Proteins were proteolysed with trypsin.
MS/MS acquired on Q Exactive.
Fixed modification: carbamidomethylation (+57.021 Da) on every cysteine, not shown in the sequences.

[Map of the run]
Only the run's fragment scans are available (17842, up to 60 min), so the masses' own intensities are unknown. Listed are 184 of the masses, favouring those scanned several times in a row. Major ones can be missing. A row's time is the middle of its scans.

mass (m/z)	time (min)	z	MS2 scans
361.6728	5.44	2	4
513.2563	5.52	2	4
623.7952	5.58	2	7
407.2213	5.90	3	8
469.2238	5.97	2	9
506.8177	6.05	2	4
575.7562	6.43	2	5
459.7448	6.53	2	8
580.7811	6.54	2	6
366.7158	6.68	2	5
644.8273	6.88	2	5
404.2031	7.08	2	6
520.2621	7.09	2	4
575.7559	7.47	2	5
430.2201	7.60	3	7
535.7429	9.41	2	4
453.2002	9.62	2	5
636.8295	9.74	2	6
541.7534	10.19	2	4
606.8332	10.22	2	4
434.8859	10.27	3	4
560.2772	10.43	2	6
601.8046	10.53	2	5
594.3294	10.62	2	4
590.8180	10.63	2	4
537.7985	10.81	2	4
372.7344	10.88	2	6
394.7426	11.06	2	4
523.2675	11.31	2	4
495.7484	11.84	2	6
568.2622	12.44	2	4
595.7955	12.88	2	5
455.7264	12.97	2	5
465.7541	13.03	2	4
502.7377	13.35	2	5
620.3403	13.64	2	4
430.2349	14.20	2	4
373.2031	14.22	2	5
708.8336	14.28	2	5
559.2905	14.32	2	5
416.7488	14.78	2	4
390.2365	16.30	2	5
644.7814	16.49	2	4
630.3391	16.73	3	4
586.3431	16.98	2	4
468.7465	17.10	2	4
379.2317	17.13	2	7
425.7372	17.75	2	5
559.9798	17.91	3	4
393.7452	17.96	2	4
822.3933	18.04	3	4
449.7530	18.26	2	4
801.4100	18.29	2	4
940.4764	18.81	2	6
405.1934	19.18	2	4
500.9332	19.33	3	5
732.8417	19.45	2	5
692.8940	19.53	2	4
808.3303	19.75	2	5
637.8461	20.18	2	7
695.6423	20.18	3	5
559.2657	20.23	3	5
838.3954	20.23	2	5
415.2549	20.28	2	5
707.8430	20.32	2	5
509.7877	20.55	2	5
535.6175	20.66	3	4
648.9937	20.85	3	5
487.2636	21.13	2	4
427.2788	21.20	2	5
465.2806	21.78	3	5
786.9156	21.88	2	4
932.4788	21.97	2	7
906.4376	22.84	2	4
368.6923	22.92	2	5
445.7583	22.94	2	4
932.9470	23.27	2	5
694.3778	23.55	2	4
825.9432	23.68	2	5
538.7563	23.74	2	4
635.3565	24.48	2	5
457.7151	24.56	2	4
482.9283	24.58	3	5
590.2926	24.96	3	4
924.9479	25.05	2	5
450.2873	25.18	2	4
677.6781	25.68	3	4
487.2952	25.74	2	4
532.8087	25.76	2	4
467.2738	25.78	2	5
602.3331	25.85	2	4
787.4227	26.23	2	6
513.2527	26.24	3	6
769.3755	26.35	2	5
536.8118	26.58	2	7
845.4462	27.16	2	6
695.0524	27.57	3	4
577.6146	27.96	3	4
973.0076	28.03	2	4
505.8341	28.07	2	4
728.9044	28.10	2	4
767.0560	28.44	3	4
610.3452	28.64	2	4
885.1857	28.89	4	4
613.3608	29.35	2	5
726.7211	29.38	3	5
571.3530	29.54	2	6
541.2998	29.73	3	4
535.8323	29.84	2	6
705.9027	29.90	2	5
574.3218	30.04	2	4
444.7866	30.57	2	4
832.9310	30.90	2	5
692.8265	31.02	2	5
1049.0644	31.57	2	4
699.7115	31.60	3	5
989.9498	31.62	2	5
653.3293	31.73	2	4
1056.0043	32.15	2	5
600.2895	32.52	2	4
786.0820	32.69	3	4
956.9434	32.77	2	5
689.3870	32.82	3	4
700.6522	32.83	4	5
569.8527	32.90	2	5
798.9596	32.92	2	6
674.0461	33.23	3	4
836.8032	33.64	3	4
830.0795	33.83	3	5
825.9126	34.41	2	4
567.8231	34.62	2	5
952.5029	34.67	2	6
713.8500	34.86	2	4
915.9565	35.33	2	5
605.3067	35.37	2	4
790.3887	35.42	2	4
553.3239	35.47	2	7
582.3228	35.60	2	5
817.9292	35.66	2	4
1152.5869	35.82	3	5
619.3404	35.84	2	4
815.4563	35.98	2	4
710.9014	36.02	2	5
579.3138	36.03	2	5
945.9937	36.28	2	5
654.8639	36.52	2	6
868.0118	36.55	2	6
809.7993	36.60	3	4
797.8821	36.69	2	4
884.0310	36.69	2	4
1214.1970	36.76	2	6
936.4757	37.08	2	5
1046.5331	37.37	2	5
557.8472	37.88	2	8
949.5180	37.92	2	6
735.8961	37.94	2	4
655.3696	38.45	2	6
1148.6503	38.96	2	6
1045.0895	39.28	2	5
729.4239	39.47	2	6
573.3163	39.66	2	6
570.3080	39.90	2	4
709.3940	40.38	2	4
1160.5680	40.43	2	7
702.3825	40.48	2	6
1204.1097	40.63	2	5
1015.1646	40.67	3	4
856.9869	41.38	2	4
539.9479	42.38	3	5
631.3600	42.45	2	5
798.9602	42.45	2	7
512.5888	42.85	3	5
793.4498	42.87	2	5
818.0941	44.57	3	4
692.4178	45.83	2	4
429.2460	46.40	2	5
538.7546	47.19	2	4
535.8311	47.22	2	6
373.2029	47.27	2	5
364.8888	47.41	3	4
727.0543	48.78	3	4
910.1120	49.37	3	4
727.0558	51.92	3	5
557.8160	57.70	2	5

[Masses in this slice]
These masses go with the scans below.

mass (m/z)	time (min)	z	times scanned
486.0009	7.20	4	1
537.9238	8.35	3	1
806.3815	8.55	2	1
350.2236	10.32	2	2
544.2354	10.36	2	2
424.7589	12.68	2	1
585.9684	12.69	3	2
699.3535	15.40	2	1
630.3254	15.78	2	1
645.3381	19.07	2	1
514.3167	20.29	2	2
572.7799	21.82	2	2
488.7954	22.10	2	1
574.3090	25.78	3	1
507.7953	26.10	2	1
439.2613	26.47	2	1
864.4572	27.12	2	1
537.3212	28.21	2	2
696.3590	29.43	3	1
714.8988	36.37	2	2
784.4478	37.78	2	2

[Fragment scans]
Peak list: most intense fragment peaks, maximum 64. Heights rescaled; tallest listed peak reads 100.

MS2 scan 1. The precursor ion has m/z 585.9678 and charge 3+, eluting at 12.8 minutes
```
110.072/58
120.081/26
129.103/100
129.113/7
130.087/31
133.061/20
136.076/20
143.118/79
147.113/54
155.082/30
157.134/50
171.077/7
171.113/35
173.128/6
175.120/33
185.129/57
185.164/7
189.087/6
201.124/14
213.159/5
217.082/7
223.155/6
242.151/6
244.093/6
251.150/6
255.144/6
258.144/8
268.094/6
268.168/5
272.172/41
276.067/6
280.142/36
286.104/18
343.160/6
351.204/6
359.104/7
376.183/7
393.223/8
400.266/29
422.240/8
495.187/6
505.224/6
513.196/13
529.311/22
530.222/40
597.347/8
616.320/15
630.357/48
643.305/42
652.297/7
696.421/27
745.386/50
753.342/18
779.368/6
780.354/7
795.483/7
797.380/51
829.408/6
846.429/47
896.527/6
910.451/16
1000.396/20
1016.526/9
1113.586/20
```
ID: KGDNDLPGLTDTEKPR, 99%
Interpreted peaks:
* 175.120 = y1
* 272.172 = y2
* 400.266 = y3
* 529.311 = y4
* 630.357 = y5
* 745.386 = y6
* 846.429 = y7
* 1016.526 = y9
* 1113.586 = y10
* 530.222 = b5
* 643.305 = b6
* 797.380 = b8
* 910.451 = b9
* 255.144 = y2-NH3
* 829.408 = y7-NH3
* 513.196 = b5-NH3
* 779.368 = b8-H2O
* 780.354 = b8-NH3
* 268.168 = LPG internal
* 343.160 = NDL internal
* 129.113 = immonium R

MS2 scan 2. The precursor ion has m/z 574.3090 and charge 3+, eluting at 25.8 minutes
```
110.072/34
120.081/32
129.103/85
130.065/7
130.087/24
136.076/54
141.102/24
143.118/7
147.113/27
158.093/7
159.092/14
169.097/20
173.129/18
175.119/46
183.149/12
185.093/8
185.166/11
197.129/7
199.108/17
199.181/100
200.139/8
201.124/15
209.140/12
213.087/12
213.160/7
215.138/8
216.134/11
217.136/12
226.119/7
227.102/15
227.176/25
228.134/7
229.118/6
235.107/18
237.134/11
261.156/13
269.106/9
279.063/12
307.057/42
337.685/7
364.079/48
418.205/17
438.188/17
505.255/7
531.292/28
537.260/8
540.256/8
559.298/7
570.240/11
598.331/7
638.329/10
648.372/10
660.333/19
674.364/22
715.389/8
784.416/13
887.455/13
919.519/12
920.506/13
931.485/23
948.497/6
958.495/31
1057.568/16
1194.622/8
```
ID: LINWHVANLEIQDR, 99%
Interpreted peaks:
* 175.119 = y1
* 418.205 = y3
* 531.292 = y4
* 660.333 = y5
* 887.455 = y7
* 958.495 = y8
* 1057.568 = y9
* 1194.622 = y10
* 227.176 = b2
* 948.497 = b8
* 158.093 = y1-NH3
* 931.485 = b8-NH3
* 199.181 = a2
* 920.506 = a8
* 438.188 = NWH internal
* 537.260 = NWHV internal
* 110.072 = immonium H
* 159.092 = immonium W

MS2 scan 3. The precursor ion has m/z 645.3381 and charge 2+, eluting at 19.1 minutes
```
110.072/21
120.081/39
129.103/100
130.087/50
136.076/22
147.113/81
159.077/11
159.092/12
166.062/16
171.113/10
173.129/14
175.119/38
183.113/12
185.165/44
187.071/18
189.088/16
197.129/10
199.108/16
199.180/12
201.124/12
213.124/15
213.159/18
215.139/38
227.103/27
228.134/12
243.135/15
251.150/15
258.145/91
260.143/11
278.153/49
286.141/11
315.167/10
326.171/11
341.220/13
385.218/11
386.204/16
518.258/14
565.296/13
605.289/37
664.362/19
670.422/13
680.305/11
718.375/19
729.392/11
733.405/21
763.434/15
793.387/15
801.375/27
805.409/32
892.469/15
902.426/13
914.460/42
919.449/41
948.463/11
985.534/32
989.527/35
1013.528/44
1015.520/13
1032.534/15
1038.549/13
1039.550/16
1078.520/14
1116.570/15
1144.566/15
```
ID: SGLLNSLSDQQK, 99%
Interpreted peaks:
* 147.113 = y1
* 518.258 = y4
* 605.289 = y5
* 718.375 = y6
* 805.409 = y7
* 919.449 = y8
* 1032.534 = y9
* 258.145 = b3
* 129.103 = y1-H2O
* 130.087 = y1-NH3
* 385.218 = y3-H2O
* 386.204 = y3-NH3
* 902.426 = y8-NH3
* 315.167 = LNS internal
* 341.220 = LLN internal

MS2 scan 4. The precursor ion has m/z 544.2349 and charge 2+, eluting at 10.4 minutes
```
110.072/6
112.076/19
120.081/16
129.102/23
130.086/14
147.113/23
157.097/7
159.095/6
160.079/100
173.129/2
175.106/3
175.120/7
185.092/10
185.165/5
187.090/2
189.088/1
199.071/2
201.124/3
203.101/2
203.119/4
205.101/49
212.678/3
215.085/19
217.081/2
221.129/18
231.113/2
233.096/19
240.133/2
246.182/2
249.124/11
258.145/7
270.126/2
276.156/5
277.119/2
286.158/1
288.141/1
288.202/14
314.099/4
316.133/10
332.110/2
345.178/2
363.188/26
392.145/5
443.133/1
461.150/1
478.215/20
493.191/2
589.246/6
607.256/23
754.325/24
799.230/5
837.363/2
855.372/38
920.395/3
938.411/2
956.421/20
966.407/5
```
ID: MTTFEDSEK, 99%
Interpreted peaks:
* 147.113 = y1
* 276.156 = y2
* 363.188 = y3
* 478.215 = y4
* 607.256 = y5
* 754.325 = y6
* 855.372 = y7
* 956.421 = y8
* 233.096 = b2
* 129.102 = y1-H2O
* 130.086 = y1-NH3
* 258.145 = y2-H2O
* 345.178 = y3-H2O
* 589.246 = y5-H2O
* 837.363 = y7-H2O
* 938.411 = y8-H2O
* 215.085 = b2-H2O
* 316.133 = b3-H2O
* 205.101 = a2
* 185.092 = TT-H2O internal
* 189.088 = SE-CO internal
* 199.071 = SE-H2O internal
* 203.101 = TT internal
* 217.081 = SE internal
* 221.129 = TF-CO internal
* 231.113 = TF-H2O internal
* 249.124 = TF internal
* 277.119 = FE internal
* 314.099 = EDS-H2O internal
* 332.110 = EDS internal
* 392.145 = FED internal
* 461.150 = EDSE internal
* 493.191 = TFED internal
* 120.081 = immonium F

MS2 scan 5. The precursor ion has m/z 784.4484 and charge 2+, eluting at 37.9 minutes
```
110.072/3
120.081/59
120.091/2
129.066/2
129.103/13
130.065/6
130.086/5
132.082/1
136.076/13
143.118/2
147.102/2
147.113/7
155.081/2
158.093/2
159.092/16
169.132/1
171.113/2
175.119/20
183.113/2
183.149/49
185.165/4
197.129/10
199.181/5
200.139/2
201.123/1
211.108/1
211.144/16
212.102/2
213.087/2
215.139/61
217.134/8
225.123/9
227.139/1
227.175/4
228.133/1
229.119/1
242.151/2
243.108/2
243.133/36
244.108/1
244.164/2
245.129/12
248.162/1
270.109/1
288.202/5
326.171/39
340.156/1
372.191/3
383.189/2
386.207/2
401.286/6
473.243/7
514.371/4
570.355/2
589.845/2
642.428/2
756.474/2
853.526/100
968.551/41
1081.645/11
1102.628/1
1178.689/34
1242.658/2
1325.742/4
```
ID: Q[+0.9840]IFPIDPNQILLR, 85%
Interpreted peaks:
* 175.119 = y1
* 288.202 = y2
* 401.286 = y3
* 514.371 = y4
* 642.428 = y5
* 756.474 = y6
* 853.526 = y7
* 968.551 = y8
* 1081.645 = y9
* 1178.689 = y10
* 589.845 = y10 2+
* 1325.742 = y11
* 243.133 = b2
* 158.093 = y1-NH3
* 225.123 = b2-H2O
* 372.191 = b3-H2O
* 215.139 = a2
* 183.149 = PI-CO internal
* 199.181 = IL-CO internal
* 201.123 = ID-CO internal
* 211.144 = PI internal
* 212.102 = PN internal
* 213.087 = DP internal
* 217.134 = FP-CO internal
* 227.175 = IL internal
* 229.119 = ID internal
* 242.151 = QI internal
* 243.108 = NQ internal
* 245.129 = FP internal
* 326.171 = PID internal
* 120.081 = immonium F

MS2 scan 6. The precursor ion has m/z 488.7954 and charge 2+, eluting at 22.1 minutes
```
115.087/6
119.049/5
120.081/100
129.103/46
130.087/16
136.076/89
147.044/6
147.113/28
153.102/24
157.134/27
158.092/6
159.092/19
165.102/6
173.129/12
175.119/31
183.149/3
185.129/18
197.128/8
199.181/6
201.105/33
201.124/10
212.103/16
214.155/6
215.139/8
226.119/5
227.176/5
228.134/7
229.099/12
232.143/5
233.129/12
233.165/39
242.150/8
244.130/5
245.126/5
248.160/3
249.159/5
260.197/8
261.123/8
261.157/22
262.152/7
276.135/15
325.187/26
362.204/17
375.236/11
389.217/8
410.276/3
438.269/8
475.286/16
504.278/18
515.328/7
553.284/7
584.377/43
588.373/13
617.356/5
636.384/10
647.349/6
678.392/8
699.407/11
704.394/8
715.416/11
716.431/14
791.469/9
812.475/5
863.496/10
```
ID: IFQILTNK, 99%
Interpreted peaks:
* 147.113 = y1
* 362.204 = y3
* 475.286 = y4
* 588.373 = y5
* 863.496 = y7
* 261.157 = b2
* 389.217 = b3
* 716.431 = b6
* 129.103 = y1-H2O
* 130.087 = y1-NH3
* 244.130 = y2-NH3
* 699.407 = b6-NH3
* 812.475 = b7-H2O
* 233.165 = a2
* 120.081 = immonium F

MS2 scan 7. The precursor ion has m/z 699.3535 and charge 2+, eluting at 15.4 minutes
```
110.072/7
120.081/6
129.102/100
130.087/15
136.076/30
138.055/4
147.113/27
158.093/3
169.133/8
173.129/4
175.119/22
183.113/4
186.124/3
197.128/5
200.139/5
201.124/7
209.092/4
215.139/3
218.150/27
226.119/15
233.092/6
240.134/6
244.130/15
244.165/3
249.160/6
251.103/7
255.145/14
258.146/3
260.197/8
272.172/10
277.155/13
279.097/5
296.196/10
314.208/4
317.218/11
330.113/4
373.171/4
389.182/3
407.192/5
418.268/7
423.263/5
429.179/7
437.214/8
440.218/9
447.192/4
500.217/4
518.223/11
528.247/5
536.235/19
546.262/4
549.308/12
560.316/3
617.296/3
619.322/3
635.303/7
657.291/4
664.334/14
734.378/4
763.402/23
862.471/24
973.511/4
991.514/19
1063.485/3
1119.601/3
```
ID: YDKEVVDMTVAK, 99%
Interpreted peaks:
* 147.113 = y1
* 218.150 = y2
* 317.218 = y3
* 418.268 = y4
* 549.308 = y5
* 664.334 = y6
* 763.402 = y7
* 862.471 = y8
* 991.514 = y9
* 1119.601 = y10
* 279.097 = b2
* 407.192 = b3
* 536.235 = b4
* 635.303 = b5
* 734.378 = b6
* 129.102 = y1-H2O
* 130.087 = y1-NH3
* 200.139 = y2-H2O
* 201.124 = y2-NH3
* 973.511 = y9-H2O
* 389.182 = b3-H2O
* 518.223 = b4-H2O
* 617.296 = b5-H2O
* 1063.485 = b9-H2O
* 251.103 = a2
* 240.134 = KE-H2O internal
* 244.130 = DK internal
* 258.146 = KE internal
* 373.171 = DKE internal
* 447.192 = VDMT internal
* 136.076 = immonium Y

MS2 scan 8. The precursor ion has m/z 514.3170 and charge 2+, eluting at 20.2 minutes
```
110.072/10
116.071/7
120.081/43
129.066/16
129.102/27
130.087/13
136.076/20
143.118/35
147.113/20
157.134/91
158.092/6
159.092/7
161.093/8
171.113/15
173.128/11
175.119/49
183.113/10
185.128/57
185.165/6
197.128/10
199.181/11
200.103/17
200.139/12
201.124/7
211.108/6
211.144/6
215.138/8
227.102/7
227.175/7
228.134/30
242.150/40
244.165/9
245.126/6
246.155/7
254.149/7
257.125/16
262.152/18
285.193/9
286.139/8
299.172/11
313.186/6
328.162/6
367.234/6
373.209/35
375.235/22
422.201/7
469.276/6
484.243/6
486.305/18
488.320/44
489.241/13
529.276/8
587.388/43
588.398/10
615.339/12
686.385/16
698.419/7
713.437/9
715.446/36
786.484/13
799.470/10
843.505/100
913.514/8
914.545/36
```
ID: LAGAQVLLSR, 99%
Interpreted peaks:
* 175.119 = y1
* 262.152 = y2
* 375.235 = y3
* 488.320 = y4
* 587.388 = y5
* 715.446 = y6
* 786.484 = y7
* 843.505 = y8
* 914.545 = y9
* 185.128 = b2
* 242.150 = b3
* 313.186 = b4
* 158.092 = y1-NH3
* 245.126 = y2-NH3
* 285.193 = y5-H2O 2+
* 698.419 = y6-NH3
* 157.134 = a2
* 129.066 = AG internal
* 173.128 = LS-CO internal
* 183.113 = LS-H2O internal
* 199.181 = LL-CO internal
* 200.103 = AQ internal
* 200.139 = QV-CO internal
* 201.124 = LS internal
* 227.175 = LL internal
* 228.134 = QV internal
* 257.125 = GAQ internal
* 299.172 = AQV internal
* 328.162 = AGAQ internal

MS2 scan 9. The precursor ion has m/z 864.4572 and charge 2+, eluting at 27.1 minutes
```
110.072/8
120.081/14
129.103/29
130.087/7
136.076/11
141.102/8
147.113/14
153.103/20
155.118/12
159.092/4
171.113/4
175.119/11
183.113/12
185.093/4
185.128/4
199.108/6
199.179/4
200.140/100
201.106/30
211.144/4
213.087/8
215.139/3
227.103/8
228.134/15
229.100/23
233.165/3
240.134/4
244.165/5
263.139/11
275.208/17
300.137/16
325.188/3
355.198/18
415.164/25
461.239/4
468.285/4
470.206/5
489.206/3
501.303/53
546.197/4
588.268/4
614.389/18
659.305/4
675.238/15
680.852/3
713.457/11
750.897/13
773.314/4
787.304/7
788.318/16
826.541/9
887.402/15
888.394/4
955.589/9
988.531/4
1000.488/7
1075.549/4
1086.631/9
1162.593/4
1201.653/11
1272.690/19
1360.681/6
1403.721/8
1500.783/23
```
ID: NIPMADMEIVLPEKK, 99%
Interpreted peaks:
* 147.113 = y1
* 275.208 = y2
* 501.303 = y4
* 614.389 = y5
* 713.457 = y6
* 826.541 = y7
* 955.589 = y8
* 1086.631 = y9
* 1201.653 = y10
* 1272.690 = y11
* 1403.721 = y12
* 1500.783 = y13
* 750.897 = y13 2+
* 228.134 = b2
* 325.188 = b3
* 129.103 = y1-H2O
* 130.087 = y1-NH3
* 200.140 = a2
* 199.108 = PE-CO internal
* 201.106 = PM-CO internal
* 211.144 = IP internal
* 227.103 = PE internal
* 229.100 = PM internal
* 300.137 = PMA internal
* 355.198 = PEK internal
* 415.164 = PMAD internal
* 468.285 = LPEK internal
* 489.206 = DMEI internal

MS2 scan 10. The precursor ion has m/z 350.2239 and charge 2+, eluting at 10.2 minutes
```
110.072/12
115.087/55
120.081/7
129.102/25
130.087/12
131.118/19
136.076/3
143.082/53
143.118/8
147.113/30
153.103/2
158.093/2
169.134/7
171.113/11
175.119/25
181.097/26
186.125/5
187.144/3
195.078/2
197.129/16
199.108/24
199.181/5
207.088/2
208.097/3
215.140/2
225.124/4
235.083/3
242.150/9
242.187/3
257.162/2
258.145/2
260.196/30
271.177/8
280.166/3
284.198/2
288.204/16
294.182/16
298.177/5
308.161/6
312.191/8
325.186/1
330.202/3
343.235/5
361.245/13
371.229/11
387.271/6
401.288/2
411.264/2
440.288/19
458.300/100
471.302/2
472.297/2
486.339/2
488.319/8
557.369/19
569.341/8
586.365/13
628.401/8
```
ID: AAVPTIK, 99%
Interpreted peaks:
* 147.113 = y1
* 260.196 = y2
* 361.245 = y3
* 458.300 = y4
* 557.369 = y5
* 628.401 = y6
* 143.082 = b2
* 242.150 = b3
* 129.102 = y1-H2O
* 130.087 = y1-NH3
* 242.187 = y2-H2O
* 343.235 = y3-H2O
* 440.288 = y4-H2O
* 115.087 = a2
* 143.118 = AV-CO internal
* 169.134 = VP-CO internal
* 171.113 = AV internal
* 181.097 = PT-H2O internal
* 187.144 = TI-CO internal
* 197.129 = VP internal
* 199.108 = PT internal
* 215.140 = TI internal
* 280.166 = VPT-H2O internal
* 294.182 = PTI-H2O internal
* 298.177 = VPT internal
* 312.191 = PTI internal

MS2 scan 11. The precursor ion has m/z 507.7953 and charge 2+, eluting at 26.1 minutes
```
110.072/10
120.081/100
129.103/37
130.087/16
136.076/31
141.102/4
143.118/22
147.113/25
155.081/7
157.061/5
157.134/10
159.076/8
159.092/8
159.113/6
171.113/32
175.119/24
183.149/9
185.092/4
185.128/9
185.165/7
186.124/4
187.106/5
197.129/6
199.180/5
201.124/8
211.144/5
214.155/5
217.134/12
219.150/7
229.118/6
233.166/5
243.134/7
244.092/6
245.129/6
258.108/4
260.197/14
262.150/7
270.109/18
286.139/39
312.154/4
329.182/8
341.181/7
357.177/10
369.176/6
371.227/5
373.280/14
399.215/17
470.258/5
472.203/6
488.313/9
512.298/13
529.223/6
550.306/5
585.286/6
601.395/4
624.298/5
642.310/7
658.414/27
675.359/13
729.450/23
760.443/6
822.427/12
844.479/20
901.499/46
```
ID: LGDAGLDLLK, 99%
Interpreted peaks:
* 147.113 = y1
* 260.197 = y2
* 373.280 = y3
* 488.313 = y4
* 601.395 = y5
* 658.414 = y6
* 729.450 = y7
* 844.479 = y8
* 901.499 = y9
* 171.113 = b2
* 286.139 = b3
* 357.177 = b4
* 642.310 = b7
* 129.103 = y1-H2O
* 130.087 = y1-NH3
* 624.298 = b7-H2O
* 143.118 = a2
* 329.182 = a4
* 244.092 = GDA internal

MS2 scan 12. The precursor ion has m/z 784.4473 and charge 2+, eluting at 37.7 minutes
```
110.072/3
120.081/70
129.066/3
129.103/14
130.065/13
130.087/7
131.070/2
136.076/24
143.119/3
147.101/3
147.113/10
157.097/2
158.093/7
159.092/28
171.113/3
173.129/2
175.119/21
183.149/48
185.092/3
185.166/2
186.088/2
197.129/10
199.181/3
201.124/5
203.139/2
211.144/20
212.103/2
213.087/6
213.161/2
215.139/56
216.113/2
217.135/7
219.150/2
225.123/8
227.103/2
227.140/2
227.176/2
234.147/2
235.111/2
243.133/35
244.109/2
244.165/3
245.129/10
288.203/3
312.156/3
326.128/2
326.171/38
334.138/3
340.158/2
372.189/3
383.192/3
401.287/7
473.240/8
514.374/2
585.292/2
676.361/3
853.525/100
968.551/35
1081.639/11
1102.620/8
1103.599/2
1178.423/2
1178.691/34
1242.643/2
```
The same precursor as scan 5 and at about the same time. The peaks in common include scan 5's y1, y2, y3, y4, y7, y8, y9 and y10.
ID: Q[+0.9840]IFPIDPNQILLR, 90%
Interpreted peaks:
* 175.119 = y1
* 288.203 = y2
* 401.287 = y3
* 514.374 = y4
* 853.525 = y7
* 968.551 = y8
* 1081.639 = y9
* 1178.691 = y10
* 243.133 = b2
* 158.093 = y1-NH3
* 225.123 = b2-H2O
* 372.189 = b3-H2O
* 215.139 = a2
* 183.149 = PI-CO internal
* 185.092 = DP-CO internal
* 199.181 = IL-CO internal
* 211.144 = PI internal
* 212.103 = PN internal
* 213.087 = DP internal
* 217.135 = FP-CO internal
* 227.176 = IL internal
* 245.129 = FP internal
* 326.171 = PID internal
* 473.240 = FPID internal
* 120.081 = immonium F

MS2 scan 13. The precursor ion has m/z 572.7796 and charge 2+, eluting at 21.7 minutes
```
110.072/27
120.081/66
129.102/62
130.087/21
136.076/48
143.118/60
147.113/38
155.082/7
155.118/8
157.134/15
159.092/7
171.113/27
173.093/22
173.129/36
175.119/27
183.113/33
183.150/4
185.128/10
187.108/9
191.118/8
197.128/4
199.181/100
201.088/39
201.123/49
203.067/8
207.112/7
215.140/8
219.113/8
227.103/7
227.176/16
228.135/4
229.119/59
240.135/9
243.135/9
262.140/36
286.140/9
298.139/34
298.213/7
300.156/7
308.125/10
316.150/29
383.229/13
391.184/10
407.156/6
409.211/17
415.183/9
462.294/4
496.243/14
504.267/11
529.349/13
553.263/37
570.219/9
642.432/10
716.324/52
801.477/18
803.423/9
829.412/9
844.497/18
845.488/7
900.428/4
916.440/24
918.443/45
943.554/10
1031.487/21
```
ID: LDSIYGSFDK, 99%
Interpreted peaks:
* 147.113 = y1
* 262.140 = y2
* 409.211 = y3
* 496.243 = y4
* 553.263 = y5
* 716.324 = y6
* 829.412 = y7
* 916.440 = y8
* 229.119 = b2
* 316.150 = b3
* 129.102 = y1-H2O
* 130.087 = y1-NH3
* 298.139 = b3-H2O
* 201.123 = a2
* 203.067 = DS internal
* 308.125 = YGS internal
* 407.156 = GSFD internal
* 120.081 = immonium F
* 136.076 = immonium Y

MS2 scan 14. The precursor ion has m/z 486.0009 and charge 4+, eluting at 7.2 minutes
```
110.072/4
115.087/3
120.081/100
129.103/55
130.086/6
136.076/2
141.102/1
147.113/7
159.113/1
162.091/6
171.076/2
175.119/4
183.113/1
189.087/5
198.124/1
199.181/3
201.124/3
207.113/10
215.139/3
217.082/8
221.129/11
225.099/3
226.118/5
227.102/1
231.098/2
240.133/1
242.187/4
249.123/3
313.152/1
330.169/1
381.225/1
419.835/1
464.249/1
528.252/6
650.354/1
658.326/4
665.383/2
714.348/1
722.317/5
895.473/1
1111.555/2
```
ID: no confident match

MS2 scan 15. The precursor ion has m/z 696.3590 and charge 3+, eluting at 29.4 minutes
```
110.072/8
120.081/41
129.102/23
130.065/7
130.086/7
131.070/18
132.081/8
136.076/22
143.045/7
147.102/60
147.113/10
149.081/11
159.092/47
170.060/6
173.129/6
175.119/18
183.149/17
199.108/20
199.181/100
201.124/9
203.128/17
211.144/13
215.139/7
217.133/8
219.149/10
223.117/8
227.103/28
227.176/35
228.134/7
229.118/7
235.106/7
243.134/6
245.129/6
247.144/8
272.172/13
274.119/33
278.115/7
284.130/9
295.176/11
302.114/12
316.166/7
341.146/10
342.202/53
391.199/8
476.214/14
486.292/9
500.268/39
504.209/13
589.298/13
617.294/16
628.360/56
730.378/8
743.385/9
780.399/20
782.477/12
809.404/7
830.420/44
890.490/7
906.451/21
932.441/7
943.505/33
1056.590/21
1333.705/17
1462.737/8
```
ID: no reliable match

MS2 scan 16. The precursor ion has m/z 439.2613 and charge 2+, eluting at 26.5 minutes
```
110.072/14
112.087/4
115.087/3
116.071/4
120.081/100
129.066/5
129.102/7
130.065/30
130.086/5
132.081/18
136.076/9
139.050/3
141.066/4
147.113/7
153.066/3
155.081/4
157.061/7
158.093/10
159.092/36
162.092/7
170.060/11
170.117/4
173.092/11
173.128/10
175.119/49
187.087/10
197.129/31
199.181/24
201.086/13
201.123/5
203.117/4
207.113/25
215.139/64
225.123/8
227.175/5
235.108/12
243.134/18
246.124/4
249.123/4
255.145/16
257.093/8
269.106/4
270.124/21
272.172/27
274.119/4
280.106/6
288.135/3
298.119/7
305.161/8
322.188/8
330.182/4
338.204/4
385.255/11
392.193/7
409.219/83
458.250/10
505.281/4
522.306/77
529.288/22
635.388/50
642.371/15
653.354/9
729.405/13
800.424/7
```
ID: ELLISFR, 95%
Interpreted peaks:
* 175.119 = y1
* 322.188 = y2
* 409.219 = y3
* 522.306 = y4
* 635.388 = y5
* 243.134 = b2
* 158.093 = y1-NH3
* 305.161 = y2-NH3
* 392.193 = y3-NH3
* 505.281 = y4-NH3
* 225.123 = b2-H2O
* 338.204 = b3-H2O
* 215.139 = a2
* 173.128 = IS-CO internal
* 199.181 = LL-CO internal
* 201.123 = IS internal
* 227.175 = LL internal
* 112.087 = immonium R-NH3
* 120.081 = immonium F
Likely interfering peptide: FSIAWPR [z=2] - b2 235.108, y2 272.172, y3 458.250, y4 529.288, y5 642.371, y6 729.405

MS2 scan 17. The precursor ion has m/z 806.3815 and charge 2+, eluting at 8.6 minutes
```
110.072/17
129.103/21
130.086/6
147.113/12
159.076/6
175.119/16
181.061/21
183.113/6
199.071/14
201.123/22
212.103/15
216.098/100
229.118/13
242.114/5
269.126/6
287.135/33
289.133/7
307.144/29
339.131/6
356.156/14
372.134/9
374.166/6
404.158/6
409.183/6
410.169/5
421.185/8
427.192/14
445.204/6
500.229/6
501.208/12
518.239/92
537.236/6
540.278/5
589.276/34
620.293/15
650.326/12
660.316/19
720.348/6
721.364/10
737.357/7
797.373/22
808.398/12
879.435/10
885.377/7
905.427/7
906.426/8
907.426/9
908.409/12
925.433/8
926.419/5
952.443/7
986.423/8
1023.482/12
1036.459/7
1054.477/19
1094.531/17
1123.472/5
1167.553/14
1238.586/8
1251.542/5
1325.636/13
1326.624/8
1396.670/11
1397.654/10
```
ID: SQASALEQHAAPNCK, 99%
Interpreted peaks:
* 147.113 = y1
* 307.144 = y2
* 421.185 = y3
* 518.239 = y4
* 589.276 = y5
* 660.316 = y6
* 797.373 = y7
* 925.433 = y8
* 1054.477 = y9
* 1167.553 = y10
* 1238.586 = y11
* 1325.636 = y12
* 1396.670 = y13
* 216.098 = b2
* 287.135 = b3
* 374.166 = b4
* 445.204 = b5
* 952.443 = b9
* 1023.482 = b10
* 1094.531 = b11
* 129.103 = y1-H2O
* 130.086 = y1-NH3
* 289.133 = y2-H2O
* 404.158 = y3-NH3
* 500.229 = y4-H2O
* 501.208 = y4-NH3
* 908.409 = y8-NH3
* 1036.459 = y9-H2O
* 199.071 = b2-NH3
* 269.126 = b3-H2O
* 356.156 = b4-H2O
* 427.192 = b5-H2O
* 540.278 = b6-H2O
* 159.076 = AS internal
* 212.103 = PN internal
* 372.134 = PNC internal
* 110.072 = immonium H

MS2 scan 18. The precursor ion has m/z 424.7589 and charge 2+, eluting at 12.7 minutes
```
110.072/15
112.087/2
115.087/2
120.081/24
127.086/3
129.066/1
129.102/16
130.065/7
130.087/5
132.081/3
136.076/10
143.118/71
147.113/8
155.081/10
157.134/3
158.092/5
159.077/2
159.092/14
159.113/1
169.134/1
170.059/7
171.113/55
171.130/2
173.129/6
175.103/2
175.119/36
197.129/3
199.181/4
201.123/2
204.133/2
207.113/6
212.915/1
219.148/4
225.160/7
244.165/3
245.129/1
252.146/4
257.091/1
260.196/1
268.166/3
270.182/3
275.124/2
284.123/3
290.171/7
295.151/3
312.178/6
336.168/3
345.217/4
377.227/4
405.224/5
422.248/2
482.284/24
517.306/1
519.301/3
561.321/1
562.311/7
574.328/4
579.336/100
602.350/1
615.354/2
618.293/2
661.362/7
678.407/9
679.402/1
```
ID: GIVPGLHR, 95%
Interpreted peaks:
* 175.119 = y1
* 312.178 = y2
* 482.284 = y4
* 579.336 = y5
* 290.171 = y5 2+
* 678.407 = y6
* 171.113 = b2
* 270.182 = b3
* 158.092 = y1-NH3
* 295.151 = y2-NH3
* 562.311 = y5-NH3
* 143.118 = a2
* 127.086 = PG-CO internal
* 155.081 = PG internal
* 169.134 = VP-CO internal
* 197.129 = VP internal
* 268.166 = PGL internal
* 405.224 = PGLH internal
* 110.072 = immonium H
* 112.087 = immonium R-NH3

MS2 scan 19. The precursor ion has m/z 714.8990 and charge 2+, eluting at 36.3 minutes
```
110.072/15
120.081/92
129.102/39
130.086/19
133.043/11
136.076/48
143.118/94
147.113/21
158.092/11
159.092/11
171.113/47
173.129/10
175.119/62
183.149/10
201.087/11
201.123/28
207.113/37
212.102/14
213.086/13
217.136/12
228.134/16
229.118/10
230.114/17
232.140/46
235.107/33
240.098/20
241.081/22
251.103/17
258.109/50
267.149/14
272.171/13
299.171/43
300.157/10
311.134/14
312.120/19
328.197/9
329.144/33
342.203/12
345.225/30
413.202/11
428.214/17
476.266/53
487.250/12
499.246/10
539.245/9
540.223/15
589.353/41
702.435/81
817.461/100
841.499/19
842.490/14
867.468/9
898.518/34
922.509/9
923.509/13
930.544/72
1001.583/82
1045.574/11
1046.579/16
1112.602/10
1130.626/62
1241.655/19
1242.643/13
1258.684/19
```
ID: AVQEALDLLMLGR, 99%
Interpreted peaks:
* 175.119 = y1
* 232.140 = y2
* 345.225 = y3
* 476.266 = y4
* 589.353 = y5
* 702.435 = y6
* 817.461 = y7
* 930.544 = y8
* 1001.583 = y9
* 1130.626 = y10
* 1258.684 = y11
* 171.113 = b2
* 299.171 = b3
* 428.214 = b4
* 158.092 = y1-NH3
* 328.197 = y3-NH3
* 1241.655 = y11-NH3
* 143.118 = a2
* 201.087 = EA internal
* 201.123 = LD-CO internal
* 228.134 = VQ internal
* 229.118 = LD internal
* 230.114 = QE-CO internal
* 240.098 = QE-H2O internal
* 258.109 = QE internal
* 300.157 = ALD internal
* 311.134 = QEA-H2O internal
* 329.144 = QEA internal
* 342.203 = LDL internal

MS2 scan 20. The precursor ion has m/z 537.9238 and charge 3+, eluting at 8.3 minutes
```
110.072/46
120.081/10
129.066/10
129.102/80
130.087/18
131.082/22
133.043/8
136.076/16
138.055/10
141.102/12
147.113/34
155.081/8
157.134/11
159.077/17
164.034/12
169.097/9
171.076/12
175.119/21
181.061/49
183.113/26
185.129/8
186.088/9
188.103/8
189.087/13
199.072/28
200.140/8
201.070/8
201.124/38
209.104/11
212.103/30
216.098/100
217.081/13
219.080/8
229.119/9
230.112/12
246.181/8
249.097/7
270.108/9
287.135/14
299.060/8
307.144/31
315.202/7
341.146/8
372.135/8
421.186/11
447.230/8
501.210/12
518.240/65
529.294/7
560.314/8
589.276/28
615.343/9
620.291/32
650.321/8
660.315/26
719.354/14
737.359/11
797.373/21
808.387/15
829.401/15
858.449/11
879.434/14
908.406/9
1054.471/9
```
The same neutral mass as scan 17, in a different charge state and at about the same time. The peaks in common include that scan's y1, y2, y3, y4, y5, y6, y7 and y9.
ID: SQASALEQHAAPNCK, 99%
Interpreted peaks:
* 147.113 = y1
* 307.144 = y2
* 421.186 = y3
* 518.240 = y4
* 589.276 = y5
* 660.315 = y6
* 797.373 = y7
* 1054.471 = y9
* 216.098 = b2
* 287.135 = b3
* 129.102 = y1-H2O
* 130.087 = y1-NH3
* 501.210 = y4-NH3
* 908.406 = y8-NH3
* 199.072 = b2-NH3
* 270.108 = b3-NH3
* 188.103 = a2
* 131.082 = AS-CO internal
* 141.102 = AP-CO internal
* 157.134 = AL-CO internal
* 159.077 = AS internal
* 169.097 = AP internal
* 185.129 = AL internal
* 209.104 = HA internal
* 212.103 = PN internal
* 230.112 = ASA internal
* 372.135 = PNC internal
* 110.072 = immonium H
* 133.043 = immonium C(cam)

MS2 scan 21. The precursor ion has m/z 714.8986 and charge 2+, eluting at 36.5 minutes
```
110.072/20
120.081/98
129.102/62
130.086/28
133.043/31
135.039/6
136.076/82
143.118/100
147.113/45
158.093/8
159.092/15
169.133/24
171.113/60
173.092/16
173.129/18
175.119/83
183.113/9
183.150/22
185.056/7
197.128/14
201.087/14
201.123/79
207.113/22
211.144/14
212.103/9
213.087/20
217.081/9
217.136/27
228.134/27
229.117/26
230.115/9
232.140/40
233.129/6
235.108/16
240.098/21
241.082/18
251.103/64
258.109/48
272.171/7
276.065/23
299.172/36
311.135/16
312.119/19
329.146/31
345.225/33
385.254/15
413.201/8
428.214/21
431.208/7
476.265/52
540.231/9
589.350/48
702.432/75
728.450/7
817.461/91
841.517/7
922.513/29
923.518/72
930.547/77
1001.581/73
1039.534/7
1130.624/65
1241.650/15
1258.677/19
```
Same precursor as scan 19 and at about the same time. Shared peaks include that scan's y4, y5, y6, y7, y8, y9, y10 and y11.
ID: AVQEALDLLMLGR, 99%
Interpreted peaks:
* 175.119 = y1
* 232.140 = y2
* 345.225 = y3
* 476.265 = y4
* 589.350 = y5
* 702.432 = y6
* 817.461 = y7
* 930.547 = y8
* 1001.581 = y9
* 1130.624 = y10
* 1258.677 = y11
* 171.113 = b2
* 299.172 = b3
* 428.214 = b4
* 158.093 = y1-NH3
* 1241.650 = y11-NH3
* 143.118 = a2
* 173.092 = EA-CO internal
* 201.087 = EA internal
* 201.123 = LD-CO internal
* 228.134 = VQ internal
* 229.117 = LD internal
* 230.115 = QE-CO internal
* 240.098 = QE-H2O internal
* 258.109 = QE internal
* 311.135 = QEA-H2O internal
* 329.146 = QEA internal

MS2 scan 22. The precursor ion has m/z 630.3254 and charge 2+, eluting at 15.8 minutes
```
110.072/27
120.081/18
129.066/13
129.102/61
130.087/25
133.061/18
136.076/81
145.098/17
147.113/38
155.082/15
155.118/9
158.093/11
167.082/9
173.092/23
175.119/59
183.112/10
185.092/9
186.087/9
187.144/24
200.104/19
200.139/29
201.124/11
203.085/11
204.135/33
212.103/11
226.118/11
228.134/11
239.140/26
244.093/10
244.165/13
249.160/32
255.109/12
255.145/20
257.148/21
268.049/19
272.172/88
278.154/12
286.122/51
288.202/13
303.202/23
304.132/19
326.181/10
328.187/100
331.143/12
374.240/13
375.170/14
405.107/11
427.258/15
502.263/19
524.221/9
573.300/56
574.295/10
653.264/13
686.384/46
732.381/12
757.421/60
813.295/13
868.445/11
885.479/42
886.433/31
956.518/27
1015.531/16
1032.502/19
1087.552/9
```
ID: unassigned

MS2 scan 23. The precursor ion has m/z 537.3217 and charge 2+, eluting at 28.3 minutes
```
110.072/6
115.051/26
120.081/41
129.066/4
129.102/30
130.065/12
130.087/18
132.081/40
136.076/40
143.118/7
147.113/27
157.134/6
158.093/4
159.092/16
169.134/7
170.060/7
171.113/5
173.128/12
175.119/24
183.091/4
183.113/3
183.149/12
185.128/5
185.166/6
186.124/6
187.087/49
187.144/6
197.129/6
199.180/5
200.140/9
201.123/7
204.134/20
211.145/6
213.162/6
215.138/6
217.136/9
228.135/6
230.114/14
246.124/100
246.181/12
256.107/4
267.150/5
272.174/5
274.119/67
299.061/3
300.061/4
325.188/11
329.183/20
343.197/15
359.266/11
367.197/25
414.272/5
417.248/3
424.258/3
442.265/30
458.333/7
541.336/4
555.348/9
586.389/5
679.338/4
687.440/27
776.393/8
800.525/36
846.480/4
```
ID: unidentified

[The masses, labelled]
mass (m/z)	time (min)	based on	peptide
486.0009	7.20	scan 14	unknown
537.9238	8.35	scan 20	SQASALEQHAAPNCK
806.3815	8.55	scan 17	SQASALEQHAAPNCK
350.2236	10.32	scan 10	AAVPTIK
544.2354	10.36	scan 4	MTTFEDSEK
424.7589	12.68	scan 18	GIVPGLHR
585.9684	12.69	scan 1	KGDNDLPGLTDTEKPR
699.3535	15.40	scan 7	YDKEVVDMTVAK
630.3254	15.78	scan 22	unknown
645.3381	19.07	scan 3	SGLLNSLSDQQK
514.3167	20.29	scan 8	LAGAQVLLSR
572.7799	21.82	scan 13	LDSIYGSFDK
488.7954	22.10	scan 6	IFQILTNK
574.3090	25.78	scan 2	LINWHVANLEIQDR
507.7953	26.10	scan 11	LGDAGLDLLK
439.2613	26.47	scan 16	ELLISFR
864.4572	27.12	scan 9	NIPMADMEIVLPEKK
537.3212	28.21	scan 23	unknown
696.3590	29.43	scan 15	unknown
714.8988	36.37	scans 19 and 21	AVQEALDLLMLGR
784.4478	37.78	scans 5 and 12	Q[+0.9840]IFPIDPNQILLR